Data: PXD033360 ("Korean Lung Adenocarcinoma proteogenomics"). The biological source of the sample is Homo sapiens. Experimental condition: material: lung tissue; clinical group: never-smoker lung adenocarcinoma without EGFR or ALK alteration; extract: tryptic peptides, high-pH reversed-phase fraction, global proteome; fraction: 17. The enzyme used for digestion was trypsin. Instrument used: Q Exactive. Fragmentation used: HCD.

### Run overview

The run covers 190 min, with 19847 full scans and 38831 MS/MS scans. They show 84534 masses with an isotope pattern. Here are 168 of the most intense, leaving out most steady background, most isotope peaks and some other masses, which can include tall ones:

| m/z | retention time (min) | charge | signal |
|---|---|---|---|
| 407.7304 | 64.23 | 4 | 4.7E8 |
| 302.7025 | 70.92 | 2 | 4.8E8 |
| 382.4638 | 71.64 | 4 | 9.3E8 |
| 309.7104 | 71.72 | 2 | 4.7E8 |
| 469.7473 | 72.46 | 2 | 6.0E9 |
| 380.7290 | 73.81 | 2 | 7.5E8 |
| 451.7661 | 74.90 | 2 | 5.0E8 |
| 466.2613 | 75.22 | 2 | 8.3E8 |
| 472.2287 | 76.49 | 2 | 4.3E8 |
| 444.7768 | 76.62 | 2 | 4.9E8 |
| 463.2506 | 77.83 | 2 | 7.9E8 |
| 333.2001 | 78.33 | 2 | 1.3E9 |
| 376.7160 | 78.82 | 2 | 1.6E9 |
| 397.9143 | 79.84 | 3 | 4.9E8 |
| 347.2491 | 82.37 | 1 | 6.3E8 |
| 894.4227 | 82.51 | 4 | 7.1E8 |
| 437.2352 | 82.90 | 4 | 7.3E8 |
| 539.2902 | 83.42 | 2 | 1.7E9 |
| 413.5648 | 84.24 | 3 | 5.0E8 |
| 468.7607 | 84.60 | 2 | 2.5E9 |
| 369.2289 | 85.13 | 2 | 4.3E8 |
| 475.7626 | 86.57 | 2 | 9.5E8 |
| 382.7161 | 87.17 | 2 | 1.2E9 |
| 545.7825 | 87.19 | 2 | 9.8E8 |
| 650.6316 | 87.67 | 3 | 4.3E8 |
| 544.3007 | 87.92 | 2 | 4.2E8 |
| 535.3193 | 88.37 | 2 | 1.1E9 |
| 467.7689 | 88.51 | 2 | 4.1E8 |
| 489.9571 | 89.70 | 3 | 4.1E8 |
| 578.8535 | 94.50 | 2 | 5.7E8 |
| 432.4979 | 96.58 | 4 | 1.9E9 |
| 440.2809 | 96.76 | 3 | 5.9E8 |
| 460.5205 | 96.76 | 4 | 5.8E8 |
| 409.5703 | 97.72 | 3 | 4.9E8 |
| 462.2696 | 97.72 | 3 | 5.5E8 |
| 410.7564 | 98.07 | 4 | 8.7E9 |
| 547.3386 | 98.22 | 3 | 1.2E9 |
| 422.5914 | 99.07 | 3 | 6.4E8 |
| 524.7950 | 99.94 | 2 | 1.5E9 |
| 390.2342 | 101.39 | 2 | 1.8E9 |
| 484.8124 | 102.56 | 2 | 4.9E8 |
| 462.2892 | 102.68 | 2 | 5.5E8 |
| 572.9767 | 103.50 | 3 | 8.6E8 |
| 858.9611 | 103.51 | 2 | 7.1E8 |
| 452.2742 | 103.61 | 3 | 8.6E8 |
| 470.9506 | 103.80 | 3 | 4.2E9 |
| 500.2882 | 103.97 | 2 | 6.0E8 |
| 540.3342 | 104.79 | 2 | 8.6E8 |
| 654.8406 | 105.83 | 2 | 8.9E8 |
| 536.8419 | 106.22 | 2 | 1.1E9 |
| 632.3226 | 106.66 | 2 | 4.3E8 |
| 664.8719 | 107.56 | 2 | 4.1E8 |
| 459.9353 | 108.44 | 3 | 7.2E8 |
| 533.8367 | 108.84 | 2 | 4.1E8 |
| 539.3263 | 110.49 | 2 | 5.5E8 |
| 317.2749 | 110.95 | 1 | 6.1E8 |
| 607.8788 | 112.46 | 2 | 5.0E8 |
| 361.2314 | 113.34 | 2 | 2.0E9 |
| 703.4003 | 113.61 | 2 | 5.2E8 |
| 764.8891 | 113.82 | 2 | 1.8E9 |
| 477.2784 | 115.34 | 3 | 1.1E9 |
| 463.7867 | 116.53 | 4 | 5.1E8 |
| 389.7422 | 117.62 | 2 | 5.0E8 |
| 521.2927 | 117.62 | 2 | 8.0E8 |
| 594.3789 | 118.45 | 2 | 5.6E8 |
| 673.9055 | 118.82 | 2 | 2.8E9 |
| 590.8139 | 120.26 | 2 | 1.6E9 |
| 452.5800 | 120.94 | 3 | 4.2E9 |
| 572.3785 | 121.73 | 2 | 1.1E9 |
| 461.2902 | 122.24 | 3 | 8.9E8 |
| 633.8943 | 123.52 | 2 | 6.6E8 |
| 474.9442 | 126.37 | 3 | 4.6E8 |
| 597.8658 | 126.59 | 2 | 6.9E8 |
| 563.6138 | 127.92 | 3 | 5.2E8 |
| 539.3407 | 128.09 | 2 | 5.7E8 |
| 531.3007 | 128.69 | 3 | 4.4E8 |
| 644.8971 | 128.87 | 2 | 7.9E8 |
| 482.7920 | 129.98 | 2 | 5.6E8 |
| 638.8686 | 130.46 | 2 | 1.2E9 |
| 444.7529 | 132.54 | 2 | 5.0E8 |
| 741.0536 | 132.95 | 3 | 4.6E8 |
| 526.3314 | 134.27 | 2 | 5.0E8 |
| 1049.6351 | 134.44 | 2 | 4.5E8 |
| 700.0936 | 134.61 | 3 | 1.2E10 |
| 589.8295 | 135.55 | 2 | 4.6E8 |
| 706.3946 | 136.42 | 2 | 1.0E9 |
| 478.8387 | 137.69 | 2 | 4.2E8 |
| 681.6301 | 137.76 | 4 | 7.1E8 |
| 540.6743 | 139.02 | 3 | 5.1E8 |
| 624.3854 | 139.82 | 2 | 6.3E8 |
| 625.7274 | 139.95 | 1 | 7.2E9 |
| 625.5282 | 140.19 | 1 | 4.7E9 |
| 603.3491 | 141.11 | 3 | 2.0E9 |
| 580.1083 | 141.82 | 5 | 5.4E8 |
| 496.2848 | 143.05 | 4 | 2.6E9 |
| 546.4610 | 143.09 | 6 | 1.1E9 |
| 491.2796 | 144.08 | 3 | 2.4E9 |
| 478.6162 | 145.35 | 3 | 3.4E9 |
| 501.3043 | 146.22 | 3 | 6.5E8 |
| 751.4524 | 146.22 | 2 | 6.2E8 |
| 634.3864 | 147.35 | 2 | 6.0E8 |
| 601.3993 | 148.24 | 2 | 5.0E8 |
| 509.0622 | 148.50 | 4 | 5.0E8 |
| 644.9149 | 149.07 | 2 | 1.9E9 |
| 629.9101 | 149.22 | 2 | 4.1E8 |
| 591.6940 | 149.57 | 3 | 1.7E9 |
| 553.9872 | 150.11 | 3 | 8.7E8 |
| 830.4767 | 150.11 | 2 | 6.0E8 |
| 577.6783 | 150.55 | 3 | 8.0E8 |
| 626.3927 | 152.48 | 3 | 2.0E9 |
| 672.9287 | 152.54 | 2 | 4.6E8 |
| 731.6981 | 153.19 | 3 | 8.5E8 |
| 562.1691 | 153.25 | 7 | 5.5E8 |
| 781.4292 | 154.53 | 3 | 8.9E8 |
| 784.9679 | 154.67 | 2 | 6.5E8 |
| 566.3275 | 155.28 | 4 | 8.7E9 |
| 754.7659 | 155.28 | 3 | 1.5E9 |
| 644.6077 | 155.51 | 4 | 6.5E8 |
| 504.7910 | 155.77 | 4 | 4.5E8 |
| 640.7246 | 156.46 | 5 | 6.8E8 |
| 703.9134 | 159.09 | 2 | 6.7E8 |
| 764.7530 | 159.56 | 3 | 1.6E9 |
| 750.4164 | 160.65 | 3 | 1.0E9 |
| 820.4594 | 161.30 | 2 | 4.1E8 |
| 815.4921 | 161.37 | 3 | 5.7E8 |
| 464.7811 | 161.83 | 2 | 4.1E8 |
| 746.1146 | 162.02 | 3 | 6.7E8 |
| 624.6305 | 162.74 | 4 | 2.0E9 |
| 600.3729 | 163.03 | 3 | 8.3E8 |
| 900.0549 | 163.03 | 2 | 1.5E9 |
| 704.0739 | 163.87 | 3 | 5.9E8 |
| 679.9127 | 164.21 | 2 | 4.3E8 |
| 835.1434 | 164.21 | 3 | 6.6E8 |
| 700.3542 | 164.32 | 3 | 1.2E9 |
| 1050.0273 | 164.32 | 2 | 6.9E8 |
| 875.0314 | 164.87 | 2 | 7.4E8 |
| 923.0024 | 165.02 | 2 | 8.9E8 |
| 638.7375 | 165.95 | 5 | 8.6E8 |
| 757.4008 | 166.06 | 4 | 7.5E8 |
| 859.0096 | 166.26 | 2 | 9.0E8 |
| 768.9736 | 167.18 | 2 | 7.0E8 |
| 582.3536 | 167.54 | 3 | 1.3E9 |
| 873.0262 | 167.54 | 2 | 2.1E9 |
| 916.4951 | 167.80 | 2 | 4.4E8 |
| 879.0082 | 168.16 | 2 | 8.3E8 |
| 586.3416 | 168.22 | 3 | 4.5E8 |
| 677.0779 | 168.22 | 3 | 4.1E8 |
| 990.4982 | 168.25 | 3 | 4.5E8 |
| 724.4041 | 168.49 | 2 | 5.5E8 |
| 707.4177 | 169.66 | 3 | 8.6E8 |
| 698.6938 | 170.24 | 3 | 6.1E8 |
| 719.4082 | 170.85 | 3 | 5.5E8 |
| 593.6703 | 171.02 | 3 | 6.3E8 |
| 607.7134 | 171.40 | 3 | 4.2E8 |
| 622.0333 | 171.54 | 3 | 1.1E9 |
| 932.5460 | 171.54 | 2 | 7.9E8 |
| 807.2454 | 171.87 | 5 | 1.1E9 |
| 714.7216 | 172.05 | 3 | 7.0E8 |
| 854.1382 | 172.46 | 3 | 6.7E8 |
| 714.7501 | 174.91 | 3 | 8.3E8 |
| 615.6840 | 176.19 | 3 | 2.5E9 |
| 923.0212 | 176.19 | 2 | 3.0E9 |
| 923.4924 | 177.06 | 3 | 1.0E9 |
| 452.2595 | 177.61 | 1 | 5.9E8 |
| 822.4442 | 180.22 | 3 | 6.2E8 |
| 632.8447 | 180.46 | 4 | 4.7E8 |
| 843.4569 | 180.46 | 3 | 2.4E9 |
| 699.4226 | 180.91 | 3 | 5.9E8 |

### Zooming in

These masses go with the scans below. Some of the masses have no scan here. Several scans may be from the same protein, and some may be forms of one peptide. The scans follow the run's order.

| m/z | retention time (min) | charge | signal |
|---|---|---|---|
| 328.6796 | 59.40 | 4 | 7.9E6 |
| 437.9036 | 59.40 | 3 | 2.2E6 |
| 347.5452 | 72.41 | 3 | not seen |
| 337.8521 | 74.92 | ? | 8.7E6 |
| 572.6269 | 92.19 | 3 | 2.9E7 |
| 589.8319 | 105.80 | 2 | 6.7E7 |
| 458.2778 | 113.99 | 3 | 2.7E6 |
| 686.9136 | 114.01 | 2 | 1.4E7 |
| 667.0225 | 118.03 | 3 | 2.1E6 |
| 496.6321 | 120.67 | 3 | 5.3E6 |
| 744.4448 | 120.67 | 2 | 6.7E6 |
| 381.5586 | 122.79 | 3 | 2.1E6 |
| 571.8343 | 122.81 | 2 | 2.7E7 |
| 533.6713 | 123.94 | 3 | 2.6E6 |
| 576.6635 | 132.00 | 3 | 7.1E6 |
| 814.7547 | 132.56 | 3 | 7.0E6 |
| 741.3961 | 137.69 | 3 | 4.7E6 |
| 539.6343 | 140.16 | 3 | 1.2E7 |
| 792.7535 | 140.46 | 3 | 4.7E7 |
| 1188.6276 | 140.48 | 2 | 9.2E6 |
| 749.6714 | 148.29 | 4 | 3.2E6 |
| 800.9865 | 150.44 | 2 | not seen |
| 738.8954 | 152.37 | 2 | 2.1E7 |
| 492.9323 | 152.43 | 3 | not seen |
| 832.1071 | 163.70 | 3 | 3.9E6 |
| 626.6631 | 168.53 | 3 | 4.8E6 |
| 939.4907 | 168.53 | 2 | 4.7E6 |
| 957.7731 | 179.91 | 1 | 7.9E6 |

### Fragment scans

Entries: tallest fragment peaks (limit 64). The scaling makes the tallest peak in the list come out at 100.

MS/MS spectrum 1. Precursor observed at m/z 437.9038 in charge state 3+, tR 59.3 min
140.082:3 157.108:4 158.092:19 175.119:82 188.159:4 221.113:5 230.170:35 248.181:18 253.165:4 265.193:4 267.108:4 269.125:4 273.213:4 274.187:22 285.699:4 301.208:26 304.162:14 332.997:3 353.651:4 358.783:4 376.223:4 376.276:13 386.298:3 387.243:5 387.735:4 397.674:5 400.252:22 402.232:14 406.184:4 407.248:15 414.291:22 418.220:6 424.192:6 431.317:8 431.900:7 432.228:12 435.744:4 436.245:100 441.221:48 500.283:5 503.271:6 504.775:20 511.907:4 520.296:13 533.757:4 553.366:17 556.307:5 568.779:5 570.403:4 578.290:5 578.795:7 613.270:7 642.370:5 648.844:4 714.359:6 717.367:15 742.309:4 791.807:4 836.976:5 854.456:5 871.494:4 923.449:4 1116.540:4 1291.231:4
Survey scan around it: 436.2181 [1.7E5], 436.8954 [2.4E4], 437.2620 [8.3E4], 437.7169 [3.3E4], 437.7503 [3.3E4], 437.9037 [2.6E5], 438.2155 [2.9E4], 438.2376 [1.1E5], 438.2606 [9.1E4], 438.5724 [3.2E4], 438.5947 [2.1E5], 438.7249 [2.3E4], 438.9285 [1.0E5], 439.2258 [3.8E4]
Interpreted peaks:
y1 175.12
y2 304.16
y3 441.22
y3^2+ 221.11
y5 613.27
y6 742.31
b1 301.21
b2 414.29
b3^2+ 285.70
b6^2+ 436.25
b7^2+ 504.78
y1-H2O 157.11
y1-NH3 158.09
y3-NH3 424.19
b3-NH3 553.37
b6-NH3 854.46
a1 273.21
a2 386.30
prec-H2O^3+ 431.90
prec-NH3^3+ 432.23
internal HE 267.11
cleaved tag 230.17
Top candidate: (+229.16)-ALREGDHER (99%)

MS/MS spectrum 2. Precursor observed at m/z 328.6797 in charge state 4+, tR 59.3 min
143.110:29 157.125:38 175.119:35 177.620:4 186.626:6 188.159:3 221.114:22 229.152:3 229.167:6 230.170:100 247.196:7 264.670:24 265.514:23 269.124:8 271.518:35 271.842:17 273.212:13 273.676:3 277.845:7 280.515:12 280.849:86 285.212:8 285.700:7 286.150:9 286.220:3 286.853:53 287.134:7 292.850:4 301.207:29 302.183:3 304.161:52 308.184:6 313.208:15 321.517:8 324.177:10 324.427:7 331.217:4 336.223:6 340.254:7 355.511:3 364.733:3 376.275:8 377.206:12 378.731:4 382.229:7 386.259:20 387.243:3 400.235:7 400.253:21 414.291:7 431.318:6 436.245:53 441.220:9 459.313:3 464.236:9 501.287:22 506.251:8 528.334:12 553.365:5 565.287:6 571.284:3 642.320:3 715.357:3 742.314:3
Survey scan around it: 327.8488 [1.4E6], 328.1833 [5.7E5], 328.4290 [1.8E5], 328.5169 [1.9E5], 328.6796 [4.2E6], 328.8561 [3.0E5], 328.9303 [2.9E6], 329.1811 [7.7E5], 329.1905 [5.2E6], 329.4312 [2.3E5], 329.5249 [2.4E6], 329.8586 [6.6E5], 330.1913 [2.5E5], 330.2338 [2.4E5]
The same neutral mass as scan 1, at another charge and at about the same time. The peaks in common include scan 1's b2, b3^2+, b6^2+, y1, y2, y3, y3^2+ and y6.
Interpreted peaks:
y1 175.12
y2 304.16
y3 441.22
y3^2+ 221.11
y6 742.31
y8^2+ 506.25
b1 301.21
b2 414.29
b3^2+ 285.70
b5^2+ 378.73
b6^2+ 436.25
y2-H2O 286.15
y2-NH3 287.13
b3-NH3 553.37
a1 273.21
prec-H2O^4+ 324.18
cleaved tag 230.17
prec-H2O^4+ M+1 324.43
Top candidate: (+229.16)-ALREGDHER (99%)

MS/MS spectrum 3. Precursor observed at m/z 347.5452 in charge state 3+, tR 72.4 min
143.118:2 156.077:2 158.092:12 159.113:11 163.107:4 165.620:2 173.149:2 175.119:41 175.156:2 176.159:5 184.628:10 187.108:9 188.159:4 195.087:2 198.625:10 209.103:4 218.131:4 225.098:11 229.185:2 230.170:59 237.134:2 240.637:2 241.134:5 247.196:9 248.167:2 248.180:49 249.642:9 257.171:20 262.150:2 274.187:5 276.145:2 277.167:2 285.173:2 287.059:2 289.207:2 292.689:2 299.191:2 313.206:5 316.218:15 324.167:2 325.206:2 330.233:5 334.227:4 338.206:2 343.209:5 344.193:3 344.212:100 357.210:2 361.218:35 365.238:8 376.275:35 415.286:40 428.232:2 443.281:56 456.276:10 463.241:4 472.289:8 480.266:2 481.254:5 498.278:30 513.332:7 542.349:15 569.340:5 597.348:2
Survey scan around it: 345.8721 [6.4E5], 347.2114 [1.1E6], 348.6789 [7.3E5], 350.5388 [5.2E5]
Interpreted peaks:
y1 175.12
y2 274.19
y3 361.22
y4 498.28
y4^2+ 249.64
y5 597.35
b1 344.21
b2 443.28
b3 542.35
y1-NH3 158.09
y3-H2O 343.21
y3-NH3 344.19
y4-H2O 480.27
y4-NH3 481.25
y4-H2O^2+ 240.64
a1 316.22
a2 415.29
internal SV-CO 159.11
internal SV 187.11
internal HS 225.10
internal VH 237.13
internal VHS 324.17
cleaved tag 230.17
Top candidate: (+229.16)-NVVHSVR isolated at M+1 (99%)

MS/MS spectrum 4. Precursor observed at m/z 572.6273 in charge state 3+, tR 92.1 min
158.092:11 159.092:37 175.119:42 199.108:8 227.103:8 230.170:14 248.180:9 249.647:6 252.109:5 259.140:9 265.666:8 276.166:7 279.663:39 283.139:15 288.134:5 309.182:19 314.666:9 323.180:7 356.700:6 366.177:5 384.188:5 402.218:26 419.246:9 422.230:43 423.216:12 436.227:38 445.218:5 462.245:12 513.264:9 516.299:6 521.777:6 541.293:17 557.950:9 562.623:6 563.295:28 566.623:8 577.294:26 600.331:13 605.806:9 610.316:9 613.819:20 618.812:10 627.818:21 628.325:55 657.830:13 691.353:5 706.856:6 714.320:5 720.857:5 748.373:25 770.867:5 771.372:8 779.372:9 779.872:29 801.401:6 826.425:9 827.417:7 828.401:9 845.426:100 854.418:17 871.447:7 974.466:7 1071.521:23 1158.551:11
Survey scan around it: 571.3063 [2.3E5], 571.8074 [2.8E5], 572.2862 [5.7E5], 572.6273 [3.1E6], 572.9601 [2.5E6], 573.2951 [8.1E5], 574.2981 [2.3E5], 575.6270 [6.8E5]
Interpreted peaks:
y1 175.12
y2 276.17
y3 462.25
y4 563.30
y5 691.35
y6 748.37
y7 845.43
y7^2+ 423.22
y8 974.47
y9 1071.52
y10 1158.55
y11^2+ 657.83
b2 402.22
b3^2+ 279.66
b4^2+ 323.18
b6 871.45
b6^2+ 436.23
b8^2+ 513.26
b9^2+ 577.29
b10^2+ 627.82
b11^2+ 720.86
y1-NH3 158.09
y2-NH3 259.14
y3-NH3 445.22
y6-NH3^2+ 366.18
y7-H2O 827.42
y7-NH3 828.40
b3-NH3 541.29
b4-NH3 628.33
b4-NH3^2+ 314.67
b6-NH3 854.42
b10-H2O^2+ 618.81
prec-H2O^3+ 566.62
internal PE-CO 199.11
internal PE 227.10
internal PGQ 283.14
internal TW 288.13
internal PGQT 384.19
Imm-W 159.09
cleaved tag 230.17
Top candidate: (+229.16)-GDRSPEPGQTWTR (99%)

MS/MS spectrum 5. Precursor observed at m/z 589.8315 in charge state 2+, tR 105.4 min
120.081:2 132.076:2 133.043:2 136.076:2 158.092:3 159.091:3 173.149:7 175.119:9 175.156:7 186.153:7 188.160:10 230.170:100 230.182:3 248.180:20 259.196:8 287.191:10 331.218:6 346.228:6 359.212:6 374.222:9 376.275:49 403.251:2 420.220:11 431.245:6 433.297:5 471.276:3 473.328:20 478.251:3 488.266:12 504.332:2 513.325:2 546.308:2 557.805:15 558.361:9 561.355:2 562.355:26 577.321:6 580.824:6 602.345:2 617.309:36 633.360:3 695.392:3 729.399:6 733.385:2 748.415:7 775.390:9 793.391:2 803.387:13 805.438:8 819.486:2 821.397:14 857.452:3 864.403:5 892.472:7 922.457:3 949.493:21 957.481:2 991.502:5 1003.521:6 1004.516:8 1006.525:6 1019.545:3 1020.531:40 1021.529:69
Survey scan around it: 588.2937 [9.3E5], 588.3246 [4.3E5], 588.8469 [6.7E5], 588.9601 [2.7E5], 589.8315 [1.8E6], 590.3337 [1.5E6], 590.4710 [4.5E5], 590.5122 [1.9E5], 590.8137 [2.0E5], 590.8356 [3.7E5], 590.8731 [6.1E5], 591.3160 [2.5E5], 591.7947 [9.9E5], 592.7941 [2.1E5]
Interpreted peaks:
y1 376.28
y2 562.36
y4 748.42
y5 805.44
y6 892.47
b1 287.19
b2 374.22
b3 431.25
b4 488.27
b5 617.31
b6 803.39
a1 259.20
a2 346.23
a3 403.25
a6 775.39
prec-H2O^2+ 580.82
Imm-W 159.09
cleaved tag 230.17
Top candidate: (+229.16)-GSGGEWK(+229.16) (99%)

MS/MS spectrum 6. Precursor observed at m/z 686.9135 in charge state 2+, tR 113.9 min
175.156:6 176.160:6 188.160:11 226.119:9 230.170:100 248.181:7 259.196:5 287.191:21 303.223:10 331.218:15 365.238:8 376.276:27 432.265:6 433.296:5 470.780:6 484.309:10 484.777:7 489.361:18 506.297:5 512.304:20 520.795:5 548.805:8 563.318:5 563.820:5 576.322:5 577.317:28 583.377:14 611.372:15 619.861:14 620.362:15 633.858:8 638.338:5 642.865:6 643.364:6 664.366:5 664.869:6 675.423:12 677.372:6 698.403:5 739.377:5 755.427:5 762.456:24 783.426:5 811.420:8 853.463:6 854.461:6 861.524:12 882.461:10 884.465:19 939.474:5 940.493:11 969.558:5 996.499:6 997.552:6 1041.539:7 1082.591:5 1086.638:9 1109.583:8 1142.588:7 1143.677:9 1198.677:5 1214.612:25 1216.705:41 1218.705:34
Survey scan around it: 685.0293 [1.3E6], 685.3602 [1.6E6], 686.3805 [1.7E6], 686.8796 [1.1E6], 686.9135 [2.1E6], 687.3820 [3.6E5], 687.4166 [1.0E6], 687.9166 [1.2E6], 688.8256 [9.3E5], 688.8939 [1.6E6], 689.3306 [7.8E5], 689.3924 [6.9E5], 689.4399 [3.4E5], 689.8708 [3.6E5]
Interpreted peaks:
y1 376.28
y2 489.36
y4 675.42
y5 762.46
y6 861.52
y8 1086.64
b1 287.19
b3 512.30
b4 611.37
b5 698.40
b6 755.43
b7 884.47
b8 997.55
a1 259.20
a3 484.31
a4 583.38
a8 969.56
cleaved tag 230.17
Top candidate: (+229.16)-GPQVSGELK(+229.16) (99%)

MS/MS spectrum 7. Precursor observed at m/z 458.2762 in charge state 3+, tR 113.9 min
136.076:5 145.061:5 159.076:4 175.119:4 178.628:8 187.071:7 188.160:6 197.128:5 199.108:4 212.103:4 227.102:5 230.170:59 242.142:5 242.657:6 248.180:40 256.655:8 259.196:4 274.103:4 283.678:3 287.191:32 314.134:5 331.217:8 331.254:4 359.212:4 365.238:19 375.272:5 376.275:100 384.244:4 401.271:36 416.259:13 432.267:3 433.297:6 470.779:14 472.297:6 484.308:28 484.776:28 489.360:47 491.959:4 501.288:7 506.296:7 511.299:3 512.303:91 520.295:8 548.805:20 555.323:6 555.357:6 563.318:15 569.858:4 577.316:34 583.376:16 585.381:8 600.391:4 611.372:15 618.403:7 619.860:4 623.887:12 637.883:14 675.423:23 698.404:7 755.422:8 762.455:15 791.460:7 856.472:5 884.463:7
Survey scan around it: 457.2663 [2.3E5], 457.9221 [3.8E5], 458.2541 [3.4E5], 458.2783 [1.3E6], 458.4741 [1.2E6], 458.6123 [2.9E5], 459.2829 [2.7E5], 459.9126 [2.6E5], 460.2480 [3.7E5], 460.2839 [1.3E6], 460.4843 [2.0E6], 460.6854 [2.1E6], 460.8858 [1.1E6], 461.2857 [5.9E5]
The same neutral mass as scan 6, in a different charge state and at about the same time. Recurring here: that scan's b4, b5, b6, b7, y1, y2, y4 and y5.
Interpreted peaks:
y1 376.28
y2 489.36
y3 618.40
y4 675.42
y5 762.46
b1 287.19
b2 384.24
b3 512.30
b4 611.37
b5 698.40
b6 755.42
b7 884.46
y3-H2O 600.39
a1 259.20
a3 484.31
a4 583.38
a7 856.47
internal SG 145.06
internal GE-CO 159.08
internal GE 187.07
internal SGE 274.10
cleaved tag 230.17
Top candidate: (+229.16)-GPQVSGELK(+229.16) (99%)

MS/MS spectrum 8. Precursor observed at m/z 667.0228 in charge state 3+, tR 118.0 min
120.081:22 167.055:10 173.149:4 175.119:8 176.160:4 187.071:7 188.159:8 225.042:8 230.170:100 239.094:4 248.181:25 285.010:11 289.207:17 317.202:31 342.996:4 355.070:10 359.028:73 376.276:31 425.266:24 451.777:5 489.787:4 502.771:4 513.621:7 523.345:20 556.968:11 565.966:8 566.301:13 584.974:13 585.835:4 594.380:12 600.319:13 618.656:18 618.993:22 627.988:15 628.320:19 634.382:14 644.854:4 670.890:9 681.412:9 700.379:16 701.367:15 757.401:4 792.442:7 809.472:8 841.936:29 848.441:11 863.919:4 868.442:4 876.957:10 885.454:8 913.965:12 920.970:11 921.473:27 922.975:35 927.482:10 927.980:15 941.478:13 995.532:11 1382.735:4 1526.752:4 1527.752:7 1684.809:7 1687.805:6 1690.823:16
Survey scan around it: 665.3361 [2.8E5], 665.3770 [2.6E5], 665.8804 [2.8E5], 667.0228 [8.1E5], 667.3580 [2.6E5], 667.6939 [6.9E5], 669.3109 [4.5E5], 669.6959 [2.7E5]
Interpreted peaks:
y1 376.28
y2 523.35
y3 594.38
y4 681.41
y5 809.47
y7 995.53
y10^2+ 700.38
y13^2+ 841.94
b1 317.20
b4 600.32
b5 701.37
b6 848.44
b7^2+ 502.77
y5-NH3 792.44
y10-NH3 1382.74
a1 289.21
Imm-F 120.08
cleaved tag 230.17
Top candidate: (+229.16)-SPGETFRGEQSAFK(+229.16) (90%)

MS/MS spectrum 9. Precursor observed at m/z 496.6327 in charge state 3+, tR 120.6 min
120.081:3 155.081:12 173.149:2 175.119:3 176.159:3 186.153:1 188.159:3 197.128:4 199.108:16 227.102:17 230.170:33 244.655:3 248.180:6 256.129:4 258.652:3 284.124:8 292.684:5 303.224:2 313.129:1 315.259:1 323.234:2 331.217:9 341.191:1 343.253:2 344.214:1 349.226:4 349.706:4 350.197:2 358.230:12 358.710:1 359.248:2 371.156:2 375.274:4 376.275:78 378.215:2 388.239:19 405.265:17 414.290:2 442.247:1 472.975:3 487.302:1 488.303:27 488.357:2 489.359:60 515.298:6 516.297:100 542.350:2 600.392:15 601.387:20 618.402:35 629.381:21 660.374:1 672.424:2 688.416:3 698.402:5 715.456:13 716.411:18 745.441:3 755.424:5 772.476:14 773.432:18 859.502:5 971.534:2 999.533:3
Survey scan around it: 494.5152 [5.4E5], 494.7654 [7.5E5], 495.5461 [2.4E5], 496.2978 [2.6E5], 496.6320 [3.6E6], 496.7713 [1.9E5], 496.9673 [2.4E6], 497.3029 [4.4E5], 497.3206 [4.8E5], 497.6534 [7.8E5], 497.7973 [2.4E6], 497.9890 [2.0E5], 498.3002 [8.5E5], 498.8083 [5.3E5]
Interpreted peaks:
y1 376.28
y2 489.36
y3 618.40
y4 715.46
y4^2+ 358.23
y5 772.48
y6 859.50
b1 331.22
b2 388.24
b3 516.30
b4 629.38
b5 716.41
b6 773.43
b8 999.53
y1-NH3 359.25
y3-H2O 600.39
y4-H2O^2+ 349.23
b5-H2O 698.40
b6-H2O 755.42
a1 303.22
a3 488.30
a4 601.39
a5 688.42
a6 745.44
a8 971.53
internal GP 155.08
internal PE-CO 199.11
internal PE 227.10
internal GPE 284.12
internal SGPE 371.16
cleaved tag 230.17
Top candidate: (+229.16)-TGQISGPEIK(+229.16) (99%)

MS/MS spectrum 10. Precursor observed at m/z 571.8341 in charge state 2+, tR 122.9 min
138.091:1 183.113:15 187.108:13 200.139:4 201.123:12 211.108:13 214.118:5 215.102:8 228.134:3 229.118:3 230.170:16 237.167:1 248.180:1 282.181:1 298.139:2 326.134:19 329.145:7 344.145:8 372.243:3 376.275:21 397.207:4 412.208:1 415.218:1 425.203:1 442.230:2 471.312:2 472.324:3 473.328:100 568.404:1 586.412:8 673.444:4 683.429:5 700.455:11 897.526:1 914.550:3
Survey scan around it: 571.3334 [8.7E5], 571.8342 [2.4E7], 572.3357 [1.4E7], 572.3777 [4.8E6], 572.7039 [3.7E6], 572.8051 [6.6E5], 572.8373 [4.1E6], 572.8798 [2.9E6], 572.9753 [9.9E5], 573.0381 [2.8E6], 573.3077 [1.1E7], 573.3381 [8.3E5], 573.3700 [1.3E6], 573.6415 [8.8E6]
Interpreted peaks:
y1 376.28
y2 473.33
y3 586.41
y4 700.46
y6 914.55
b2 229.12
b3 344.15
y3-H2O 568.40
y4-NH3 683.43
y6-NH3 897.53
b2-H2O 211.11
b3-H2O 326.13
b4-H2O 425.20
a2 201.12
internal VD-CO 187.11
internal NL-CO 200.14
internal VN 214.12
internal VD 215.10
internal NL 228.13
internal DVN 329.15
internal DVNL 442.23
cleaved tag 230.17
Top candidate: EVDVNLPK(+229.16) (99%)

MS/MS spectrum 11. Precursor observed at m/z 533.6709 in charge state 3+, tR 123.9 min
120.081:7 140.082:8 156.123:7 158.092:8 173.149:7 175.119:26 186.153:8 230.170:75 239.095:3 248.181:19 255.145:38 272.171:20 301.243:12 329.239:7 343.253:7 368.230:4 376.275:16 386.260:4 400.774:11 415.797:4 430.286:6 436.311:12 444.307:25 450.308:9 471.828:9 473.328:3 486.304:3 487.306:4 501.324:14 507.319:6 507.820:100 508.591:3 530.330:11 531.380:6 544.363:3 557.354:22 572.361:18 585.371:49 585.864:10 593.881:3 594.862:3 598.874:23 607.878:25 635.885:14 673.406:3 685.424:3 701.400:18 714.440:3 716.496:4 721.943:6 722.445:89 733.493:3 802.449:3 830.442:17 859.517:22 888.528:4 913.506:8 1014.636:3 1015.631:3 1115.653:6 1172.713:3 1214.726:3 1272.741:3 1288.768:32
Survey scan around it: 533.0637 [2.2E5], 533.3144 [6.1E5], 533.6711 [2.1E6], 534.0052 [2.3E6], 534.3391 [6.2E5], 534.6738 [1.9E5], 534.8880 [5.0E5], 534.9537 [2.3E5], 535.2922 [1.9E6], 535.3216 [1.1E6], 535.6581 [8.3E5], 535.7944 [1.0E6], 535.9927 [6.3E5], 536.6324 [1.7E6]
Interpreted peaks:
y1 175.12
y2 272.17
y4 486.30
y5 585.37
y9 913.51
y10^2+ 635.89
b1 329.24
b4^2+ 400.77
b5^2+ 450.31
b6 1014.64
b6^2+ 507.82
b7^2+ 557.35
b8^2+ 607.88
y1-NH3 158.09
y2-NH3 255.15
y3-NH3 368.23
b8-H2O^2+ 598.87
a1 301.24
cleaved tag 230.17
b6 M+1 1015.63
Top candidate: (+229.16)-VK(+229.16)GGVDVTLPR (99%)

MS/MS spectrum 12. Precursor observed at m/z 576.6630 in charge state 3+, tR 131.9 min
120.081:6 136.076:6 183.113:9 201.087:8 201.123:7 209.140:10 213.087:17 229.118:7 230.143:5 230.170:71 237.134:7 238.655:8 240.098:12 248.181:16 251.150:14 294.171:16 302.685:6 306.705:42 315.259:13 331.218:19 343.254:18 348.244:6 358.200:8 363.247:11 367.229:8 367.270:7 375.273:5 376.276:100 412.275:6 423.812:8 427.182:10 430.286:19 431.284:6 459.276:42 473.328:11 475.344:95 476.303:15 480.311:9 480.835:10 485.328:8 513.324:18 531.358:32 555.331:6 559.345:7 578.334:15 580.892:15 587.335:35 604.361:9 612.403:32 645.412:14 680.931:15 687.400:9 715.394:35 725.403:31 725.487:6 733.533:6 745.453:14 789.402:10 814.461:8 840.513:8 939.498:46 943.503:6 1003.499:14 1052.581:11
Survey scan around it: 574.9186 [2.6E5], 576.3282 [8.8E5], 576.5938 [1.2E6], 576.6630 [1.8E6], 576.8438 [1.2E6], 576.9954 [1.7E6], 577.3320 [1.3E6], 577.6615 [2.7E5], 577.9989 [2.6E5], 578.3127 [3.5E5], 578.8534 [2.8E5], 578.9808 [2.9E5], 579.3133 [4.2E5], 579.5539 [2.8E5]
Interpreted peaks:
y1 376.28
y2 475.34
y3 612.40
y3^2+ 306.71
y4 725.49
y4^2+ 363.25
y5 840.51
b1 343.25
b2 430.29
b5 789.40
b7 1003.50
b2-H2O 412.28
b3-CH4SO 513.32
b5-CH4SO 725.40
b7-CH4SO 939.50
b8-CH4SO 1052.58
a1 315.26
prec-CH4SO^3+ 555.33
internal PDVD 427.18
cleaved tag 230.17
Top candidate: (+229.16)-ISM(+15.99)PDVDLHVK(+229.16) (99%)

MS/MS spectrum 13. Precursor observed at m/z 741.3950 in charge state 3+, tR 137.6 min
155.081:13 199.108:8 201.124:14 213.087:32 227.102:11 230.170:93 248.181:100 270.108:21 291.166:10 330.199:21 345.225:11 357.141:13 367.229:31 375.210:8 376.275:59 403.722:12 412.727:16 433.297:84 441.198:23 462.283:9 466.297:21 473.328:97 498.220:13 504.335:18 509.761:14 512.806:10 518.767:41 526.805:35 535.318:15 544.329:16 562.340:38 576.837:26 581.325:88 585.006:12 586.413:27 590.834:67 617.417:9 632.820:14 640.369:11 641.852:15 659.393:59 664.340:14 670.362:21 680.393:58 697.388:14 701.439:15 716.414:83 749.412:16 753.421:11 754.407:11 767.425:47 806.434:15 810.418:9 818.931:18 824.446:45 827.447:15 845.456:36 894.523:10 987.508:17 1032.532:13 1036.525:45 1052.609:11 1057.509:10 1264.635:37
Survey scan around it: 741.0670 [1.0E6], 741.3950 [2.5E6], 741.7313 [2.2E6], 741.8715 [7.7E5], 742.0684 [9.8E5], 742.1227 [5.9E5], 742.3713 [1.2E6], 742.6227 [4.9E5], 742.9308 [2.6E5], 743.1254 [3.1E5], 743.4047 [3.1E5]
Interpreted peaks:
y1 376.28
y2 433.30
y3 562.34
y4 659.39
y4^2+ 330.20
y5 716.41
y6 845.46
b1 367.23
b2 466.30
b3 581.33
b3^2+ 291.17
b4 680.39
b5 767.43
b6 824.45
b6^2+ 412.73
b8 1036.53
b8^2+ 518.77
b10 1264.64
b10^2+ 632.82
y3-H2O 544.33
y6-H2O 827.45
b5-H2O 749.41
b5-H2O^2+ 375.21
b6-H2O 806.43
b6-H2O^2+ 403.72
b8-H2O^2+ 509.76
internal GP 155.08
internal PE-CO 199.11
internal PD 213.09
internal PE 227.10
internal GPD 270.11
internal SGPD 357.14
internal PDID 441.20
cleaved tag 230.17
Top candidate: (+229.16)-HVDVSGPDIDIEGPEGK(+229.16) (99%)

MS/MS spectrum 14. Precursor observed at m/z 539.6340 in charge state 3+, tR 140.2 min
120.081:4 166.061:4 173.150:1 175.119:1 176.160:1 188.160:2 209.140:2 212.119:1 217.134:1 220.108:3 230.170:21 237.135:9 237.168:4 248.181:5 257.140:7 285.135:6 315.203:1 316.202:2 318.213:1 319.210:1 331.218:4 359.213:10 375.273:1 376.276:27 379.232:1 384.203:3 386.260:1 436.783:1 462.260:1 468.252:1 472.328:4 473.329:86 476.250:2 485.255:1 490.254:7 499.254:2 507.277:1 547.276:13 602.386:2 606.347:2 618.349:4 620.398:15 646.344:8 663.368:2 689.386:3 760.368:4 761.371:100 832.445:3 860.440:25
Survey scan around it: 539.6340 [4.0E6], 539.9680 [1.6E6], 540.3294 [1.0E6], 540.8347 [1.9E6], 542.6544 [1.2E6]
Interpreted peaks:
y1 376.28
y2 473.33
y2^2+ 237.17
y3 620.40
y4^2+ 379.23
b1 359.21
b2 490.25
b3 547.28
b4 646.34
b5 761.37
b6 860.44
b7^2+ 499.25
y3-H2O 602.39
a1 331.22
a2 462.26
a4 618.35
a6 832.45
internal VH-CO 209.14
internal VH 237.14
internal HF-CO 257.14
internal HF 285.14
internal VHF 384.20
Imm-F 120.08
cleaved tag 230.17
Top candidate: (+229.16)-EMGVDVHFPK(+229.16) (99%)

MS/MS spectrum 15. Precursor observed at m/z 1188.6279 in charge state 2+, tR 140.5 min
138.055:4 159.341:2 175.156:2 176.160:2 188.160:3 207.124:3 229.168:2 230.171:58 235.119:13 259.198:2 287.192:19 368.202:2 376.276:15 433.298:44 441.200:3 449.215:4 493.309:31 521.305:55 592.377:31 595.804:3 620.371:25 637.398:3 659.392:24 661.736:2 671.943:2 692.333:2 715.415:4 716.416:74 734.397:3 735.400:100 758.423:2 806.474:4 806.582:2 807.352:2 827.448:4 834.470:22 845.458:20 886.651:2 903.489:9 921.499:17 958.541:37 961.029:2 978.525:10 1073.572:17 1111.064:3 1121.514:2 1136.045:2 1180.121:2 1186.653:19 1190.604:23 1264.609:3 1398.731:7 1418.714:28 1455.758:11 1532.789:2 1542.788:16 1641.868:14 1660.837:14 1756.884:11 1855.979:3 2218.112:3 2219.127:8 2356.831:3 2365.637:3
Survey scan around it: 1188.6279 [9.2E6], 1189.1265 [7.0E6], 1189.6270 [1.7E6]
Compared with scan 13, this peptide measures about 154.08 Da heavier. The peaks in common include that scan's y1, y2, y4, y5 and y6. Moved by the same mass: that scan's b1 to 521.31 (b3 here), b2 to 620.37 (b4 here), b3 to 735.40 (b5 here), b4 to 834.47 (b6 here), b5 to 921.50 (b7 here).
Interpreted peaks:
y1 376.28
y2 433.30
y4 659.39
y5 716.42
y6 845.46
y7 958.54
y8 1073.57
y9 1186.65
y11 1398.73
y12 1455.76
y13 1542.79
y14 1641.87
y15 1756.88
b1 287.19
b3 521.31
b4 620.37
b5 735.40
b6 834.47
b7 921.50
b8 978.53
b10 1190.60
b10^2+ 595.80
b12 1418.71
b14 1660.84
y6-H2O 827.45
b7-H2O 903.49
a1 259.20
a3 493.31
a4 592.38
a6 806.47
prec-NH3^2+ 1180.12
internal PH-CO 207.12
internal PH 235.12
internal PDID 441.20
internal PHVD 449.22
cleaved tag 230.17
Top candidate: (+229.16)-GPHVDVSGPDIDIEGPEGK(+229.16) (99%)

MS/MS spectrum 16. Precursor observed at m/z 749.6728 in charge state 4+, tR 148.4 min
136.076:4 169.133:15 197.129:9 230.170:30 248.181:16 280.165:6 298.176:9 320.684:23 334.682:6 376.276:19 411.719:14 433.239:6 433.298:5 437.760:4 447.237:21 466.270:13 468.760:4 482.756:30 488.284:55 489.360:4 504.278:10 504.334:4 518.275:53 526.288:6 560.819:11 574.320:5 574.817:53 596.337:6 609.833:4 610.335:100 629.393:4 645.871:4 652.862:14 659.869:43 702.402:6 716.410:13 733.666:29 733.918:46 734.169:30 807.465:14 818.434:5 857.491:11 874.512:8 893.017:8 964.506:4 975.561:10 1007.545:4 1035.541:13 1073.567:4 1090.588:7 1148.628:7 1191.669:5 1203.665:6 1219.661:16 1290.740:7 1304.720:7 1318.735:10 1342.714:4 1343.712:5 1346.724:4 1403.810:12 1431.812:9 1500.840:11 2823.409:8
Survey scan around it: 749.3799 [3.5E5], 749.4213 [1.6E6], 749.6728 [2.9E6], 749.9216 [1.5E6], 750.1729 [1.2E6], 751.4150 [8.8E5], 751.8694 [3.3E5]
Interpreted peaks:
y1 376.28
y5 874.51
y5^2+ 437.76
y6 975.56
y6^2+ 488.28
y7 1090.59
y8 1203.67
y9 1304.72
y9^2+ 652.86
y10^2+ 702.40
y11 1500.84
y12^2+ 807.47
y3-NH3 629.39
y5-NH3 857.49
y7-NH3 1073.57
b9-CH4SO 964.51
b10-CH4SO 1035.54
b11-CH4SO 1148.63
b12-CH4SO 1219.66
b13-CH4SO 1318.74
b14-CH4SO 1431.81
prec-CH4SO^4+ 733.67
internal PVT-H2O 280.17
internal PVT 298.18
internal PVTLD 526.29
cleaved tag 230.17
prec-CH4SO^4+ M+1 733.92
prec-CH4SO^4+ M+2 734.17
Top candidate: (+229.16)-NSGM(+15.99)PPGAAAIAVLPVTLDTPMNRK(+229.16) (90%)

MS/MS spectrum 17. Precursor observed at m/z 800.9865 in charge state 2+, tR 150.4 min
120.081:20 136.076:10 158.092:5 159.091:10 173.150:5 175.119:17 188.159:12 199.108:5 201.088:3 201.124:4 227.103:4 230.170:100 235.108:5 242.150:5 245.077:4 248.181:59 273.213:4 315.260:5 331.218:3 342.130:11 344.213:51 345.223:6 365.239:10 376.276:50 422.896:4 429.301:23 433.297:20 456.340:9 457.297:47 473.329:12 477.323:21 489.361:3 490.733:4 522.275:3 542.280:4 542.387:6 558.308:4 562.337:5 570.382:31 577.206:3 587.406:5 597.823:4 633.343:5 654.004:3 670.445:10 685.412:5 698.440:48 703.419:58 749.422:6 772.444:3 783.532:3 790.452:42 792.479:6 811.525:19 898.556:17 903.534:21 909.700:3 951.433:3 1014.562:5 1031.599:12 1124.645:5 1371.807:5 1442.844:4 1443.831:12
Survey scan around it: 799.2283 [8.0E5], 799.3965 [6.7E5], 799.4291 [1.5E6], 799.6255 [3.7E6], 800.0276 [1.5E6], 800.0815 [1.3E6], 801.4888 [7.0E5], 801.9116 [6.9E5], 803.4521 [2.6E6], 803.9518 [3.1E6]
Interpreted peaks:
y1 376.28
y2 477.32
y4 703.42
y5 790.45
y6 903.53
y7 1031.60
b1 344.21
b2 457.30
b3 570.38
b4 698.44
b5 811.53
b6 898.56
b8 1124.65
y4-H2O 685.41
y5-H2O 772.44
y7-NH3 1014.56
a2 429.30
a3 542.39
a4 670.45
a5 783.53
prec-NH3^2+ 792.48
internal PE-CO 199.11
internal LS 201.12
internal PE 227.10
internal LQ 242.15
cleaved tag 230.17
Top candidate: (+229.16)-NLLQLSPETK(+229.16) (99%)

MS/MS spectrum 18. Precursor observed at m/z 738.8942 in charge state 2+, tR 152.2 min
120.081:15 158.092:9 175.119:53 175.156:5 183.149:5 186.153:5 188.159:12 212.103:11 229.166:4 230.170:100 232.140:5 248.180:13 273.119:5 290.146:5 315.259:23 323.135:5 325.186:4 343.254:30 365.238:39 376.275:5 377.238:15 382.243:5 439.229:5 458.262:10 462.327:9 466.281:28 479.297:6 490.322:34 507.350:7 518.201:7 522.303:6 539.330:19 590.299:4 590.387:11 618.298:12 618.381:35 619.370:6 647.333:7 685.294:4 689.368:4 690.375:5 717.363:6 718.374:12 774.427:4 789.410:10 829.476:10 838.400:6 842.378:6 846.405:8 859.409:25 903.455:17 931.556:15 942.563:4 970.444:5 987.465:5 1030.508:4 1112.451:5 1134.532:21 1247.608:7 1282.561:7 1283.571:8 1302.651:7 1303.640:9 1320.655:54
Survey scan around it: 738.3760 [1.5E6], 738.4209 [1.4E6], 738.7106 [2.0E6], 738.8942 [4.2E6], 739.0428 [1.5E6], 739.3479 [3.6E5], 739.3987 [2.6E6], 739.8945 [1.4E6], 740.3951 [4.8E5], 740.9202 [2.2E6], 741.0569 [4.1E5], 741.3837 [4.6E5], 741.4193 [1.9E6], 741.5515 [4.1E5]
Interpreted peaks:
y1 175.12
y2 290.15
y7 859.41
y8 987.47
y9 1134.53
b1 343.25
b2 490.32
b3 618.38
b5 829.48
b6 942.56
y1-NH3 158.09
y2-NH3 273.12
y4-NH3 518.20
y7-NH3 842.38
y8-NH3 970.44
a1 315.26
a2 462.33
a3 590.39
internal PNL 325.19
internal PNLN 439.23
internal PNLNMD 685.29
Imm-F 120.08
cleaved tag 230.17
Top candidate: (+229.16)-LFQPNLNMDR (99%)

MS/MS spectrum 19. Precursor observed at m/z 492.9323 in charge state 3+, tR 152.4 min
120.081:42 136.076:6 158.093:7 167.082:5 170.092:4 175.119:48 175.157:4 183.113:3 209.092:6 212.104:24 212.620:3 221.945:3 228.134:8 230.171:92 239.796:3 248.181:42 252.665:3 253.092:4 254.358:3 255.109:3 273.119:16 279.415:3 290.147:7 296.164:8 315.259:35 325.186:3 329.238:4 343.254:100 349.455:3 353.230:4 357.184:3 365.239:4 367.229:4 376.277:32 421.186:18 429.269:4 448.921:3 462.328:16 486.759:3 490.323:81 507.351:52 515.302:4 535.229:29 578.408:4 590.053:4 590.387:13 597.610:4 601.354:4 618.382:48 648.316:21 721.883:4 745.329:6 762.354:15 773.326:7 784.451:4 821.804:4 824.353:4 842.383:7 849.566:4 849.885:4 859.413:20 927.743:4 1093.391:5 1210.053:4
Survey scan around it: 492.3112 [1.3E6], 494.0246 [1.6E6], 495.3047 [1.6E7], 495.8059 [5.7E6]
The same neutral mass as scan 18, at another charge and at about the same time. Recurring here: scan 18's b1, b2, b3, y1, y2 and y7.
Interpreted peaks:
y1 175.12
y2 290.15
y3 421.19
y4 535.23
y5 648.32
y6 762.35
y7 859.41
b1 343.25
b2 490.32
b3 618.38
y1-NH3 158.09
y2-NH3 273.12
y6-NH3 745.33
y7-NH3 842.38
b3-NH3 601.35
a1 315.26
a2 462.33
a3 590.39
internal PN 212.10
internal NL 228.13
internal PNL 325.19
Imm-F 120.08
cleaved tag 230.17
Top candidate: (+229.16)-LFQPNLNMDR (99%)

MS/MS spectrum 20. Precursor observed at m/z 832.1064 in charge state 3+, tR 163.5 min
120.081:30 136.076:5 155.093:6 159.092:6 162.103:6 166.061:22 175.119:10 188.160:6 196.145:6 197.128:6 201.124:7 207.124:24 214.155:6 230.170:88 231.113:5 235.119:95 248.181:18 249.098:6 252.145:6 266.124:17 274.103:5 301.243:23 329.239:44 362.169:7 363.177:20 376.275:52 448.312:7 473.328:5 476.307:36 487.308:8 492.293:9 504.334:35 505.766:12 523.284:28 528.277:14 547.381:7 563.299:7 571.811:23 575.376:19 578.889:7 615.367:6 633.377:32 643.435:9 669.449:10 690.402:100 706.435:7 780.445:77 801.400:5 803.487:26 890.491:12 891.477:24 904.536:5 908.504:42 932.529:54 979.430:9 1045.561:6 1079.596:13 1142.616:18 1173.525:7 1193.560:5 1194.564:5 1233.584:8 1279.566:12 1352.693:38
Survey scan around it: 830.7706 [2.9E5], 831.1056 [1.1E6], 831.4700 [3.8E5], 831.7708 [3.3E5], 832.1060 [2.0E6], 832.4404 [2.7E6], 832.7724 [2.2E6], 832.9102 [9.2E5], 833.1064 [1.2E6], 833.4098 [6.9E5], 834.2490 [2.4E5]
Interpreted peaks:
y1 376.28
y2 504.33
y3 633.38
y4 780.45
y5 908.50
y6 1045.56
y6^2+ 523.28
y7 1142.62
y7^2+ 571.81
b1 329.24
b2 476.31
b3 575.38
b4 690.40
b5 803.49
b6 932.53
b7 1079.60
b10 1352.69
y2-NH3 487.31
y3-H2O 615.37
y5-H2O 890.49
y5-NH3 891.48
y7-NH3^2+ 563.30
a1 301.24
a2 448.31
a3 547.38
a6 904.54
internal PH-CO 207.12
internal PH 235.12
internal HQ 266.12
internal TGD 274.10
internal FVD 362.17
internal PHQ 363.18
Imm-F 120.08
cleaved tag 230.17
Top candidate: (+229.16)-VFVDIEFTGDPHQFEQK(+229.16) (99%)

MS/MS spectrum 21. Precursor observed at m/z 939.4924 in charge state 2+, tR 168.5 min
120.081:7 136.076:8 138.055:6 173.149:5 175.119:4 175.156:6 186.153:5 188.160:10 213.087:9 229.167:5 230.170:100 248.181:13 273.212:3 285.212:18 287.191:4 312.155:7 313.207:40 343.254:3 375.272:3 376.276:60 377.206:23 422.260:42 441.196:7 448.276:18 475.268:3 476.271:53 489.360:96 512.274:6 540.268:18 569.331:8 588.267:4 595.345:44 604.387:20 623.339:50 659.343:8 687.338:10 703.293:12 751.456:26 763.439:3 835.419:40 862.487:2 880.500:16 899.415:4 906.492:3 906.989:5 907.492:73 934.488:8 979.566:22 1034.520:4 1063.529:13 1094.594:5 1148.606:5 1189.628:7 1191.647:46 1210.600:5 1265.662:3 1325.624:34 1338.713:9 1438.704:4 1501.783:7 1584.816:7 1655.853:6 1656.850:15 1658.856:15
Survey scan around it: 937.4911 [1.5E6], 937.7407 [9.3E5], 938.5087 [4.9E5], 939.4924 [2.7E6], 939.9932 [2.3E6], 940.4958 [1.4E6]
Interpreted peaks:
y1 376.28
y2 489.36
y3 604.39
y4 751.46
y5 880.50
y6 979.57
y7 1094.59
y8 1191.65
y9 1338.71
y10 1501.78
b1 377.21
b2 540.27
b3 687.34
b5 899.42
y5-H2O 862.49
b2-CH4SO 476.27
b3-CH4SO 623.34
b5-CH4SO 835.42
b6-CH4SO 934.49
b7-CH4SO 1063.53
b8-CH4SO 1210.60
b9-CH4SO 1325.62
b10-CH4SO 1438.70
a2 512.27
a3 659.34
prec-CH4SO^2+ 907.49
internal PDV 312.16
internal PDVE 441.20
internal PDVEF 588.27
internal PDVEFD 703.29
Imm-F 120.08
Imm-Y 136.08
cleaved tag 230.17
Top candidate: (+229.16)-M(+15.99)YFPDVEFDIK(+229.16) (99%)

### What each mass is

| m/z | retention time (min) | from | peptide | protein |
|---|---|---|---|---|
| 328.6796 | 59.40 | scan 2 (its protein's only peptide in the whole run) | (+229.16)-ALREGDHER | PDIA5 (rests on one peptide) |
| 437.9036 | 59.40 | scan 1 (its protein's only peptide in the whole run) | (+229.16)-ALREGDHER | PDIA5 (rests on one peptide) |
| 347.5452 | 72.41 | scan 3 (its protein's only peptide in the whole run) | (+229.16)-NVVHSVR isolated at M+1 | BAZ2A (rests on one peptide) |
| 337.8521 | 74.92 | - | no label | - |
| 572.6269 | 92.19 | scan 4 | (+229.16)-GDRSPEPGQTWTR | AHNAK |
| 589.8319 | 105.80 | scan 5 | (+229.16)-GSGGEWK(+229.16) | AHNAK |
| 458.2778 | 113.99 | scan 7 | (+229.16)-GPQVSGELK(+229.16) | AHNAK |
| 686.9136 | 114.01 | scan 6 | (+229.16)-GPQVSGELK(+229.16) | AHNAK |
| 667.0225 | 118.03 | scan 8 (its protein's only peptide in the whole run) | (+229.16)-SPGETFRGEQSAFK(+229.16) | TRAPPC14 (rests on one peptide) |
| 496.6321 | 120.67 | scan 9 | (+229.16)-TGQISGPEIK(+229.16) | AHNAK |
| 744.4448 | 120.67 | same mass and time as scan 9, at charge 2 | (+229.16)-TGQISGPEIK(+229.16) | AHNAK |
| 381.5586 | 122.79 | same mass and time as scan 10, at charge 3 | EVDVNLPK(+229.16) | AHNAK |
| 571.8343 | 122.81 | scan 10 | EVDVNLPK(+229.16) | AHNAK |
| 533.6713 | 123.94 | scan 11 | (+229.16)-VK(+229.16)GGVDVTLPR | AHNAK |
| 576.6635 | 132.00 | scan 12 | (+229.16)-ISM(+15.99)PDVDLHVK(+229.16) | AHNAK |
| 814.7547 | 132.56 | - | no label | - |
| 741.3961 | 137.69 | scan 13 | (+229.16)-HVDVSGPDIDIEGPEGK(+229.16) | AHNAK |
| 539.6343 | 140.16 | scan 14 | (+229.16)-EMGVDVHFPK(+229.16) | AHNAK |
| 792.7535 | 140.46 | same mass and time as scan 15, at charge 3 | (+229.16)-GPHVDVSGPDIDIEGPEGK(+229.16) | AHNAK |
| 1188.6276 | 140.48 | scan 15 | (+229.16)-GPHVDVSGPDIDIEGPEGK(+229.16) | AHNAK |
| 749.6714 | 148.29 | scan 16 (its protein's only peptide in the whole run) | (+229.16)-NSGM(+15.99)PPGAAAIAVLPVTLDTPMNRK(+229.16) | QDPR (rests on one peptide) |
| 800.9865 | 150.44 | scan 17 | (+229.16)-NLLQLSPETK(+229.16) | UBE4A |
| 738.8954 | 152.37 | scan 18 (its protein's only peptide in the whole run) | (+229.16)-LFQPNLNMDR | BCAT1 (rests on one peptide) |
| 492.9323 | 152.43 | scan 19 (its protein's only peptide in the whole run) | (+229.16)-LFQPNLNMDR | BCAT1 (rests on one peptide) |
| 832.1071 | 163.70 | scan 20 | (+229.16)-VFVDIEFTGDPHQFEQK(+229.16) | UBE4A |
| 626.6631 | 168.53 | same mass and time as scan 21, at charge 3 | (+229.16)-M(+15.99)YFPDVEFDIK(+229.16) | AHNAK |
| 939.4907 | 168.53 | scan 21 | (+229.16)-M(+15.99)YFPDVEFDIK(+229.16) | AHNAK |
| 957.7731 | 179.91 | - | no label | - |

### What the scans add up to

- Scans 4, 5, 6, 7, 9, 10, 11, 12, 13, 14, 15 and 21: 11 peptides of Neuroblast differentiation-associated protein AHNAK (AHNAK, Q09666). These scans cover residues 90-102, 583-593, 697-707, 768-775, 2417-2435, 5088-5098, 5426-5434, 5515-5524, 5592-5598 and 5677-5686 of its 5890 residues.
- Scans 17 and 20: 2 peptides of Ubiquitin conjugation factor E4 A (UBE4A, Q14139). These scans cover residues 387-396 and 725-741 of its 1066 residues.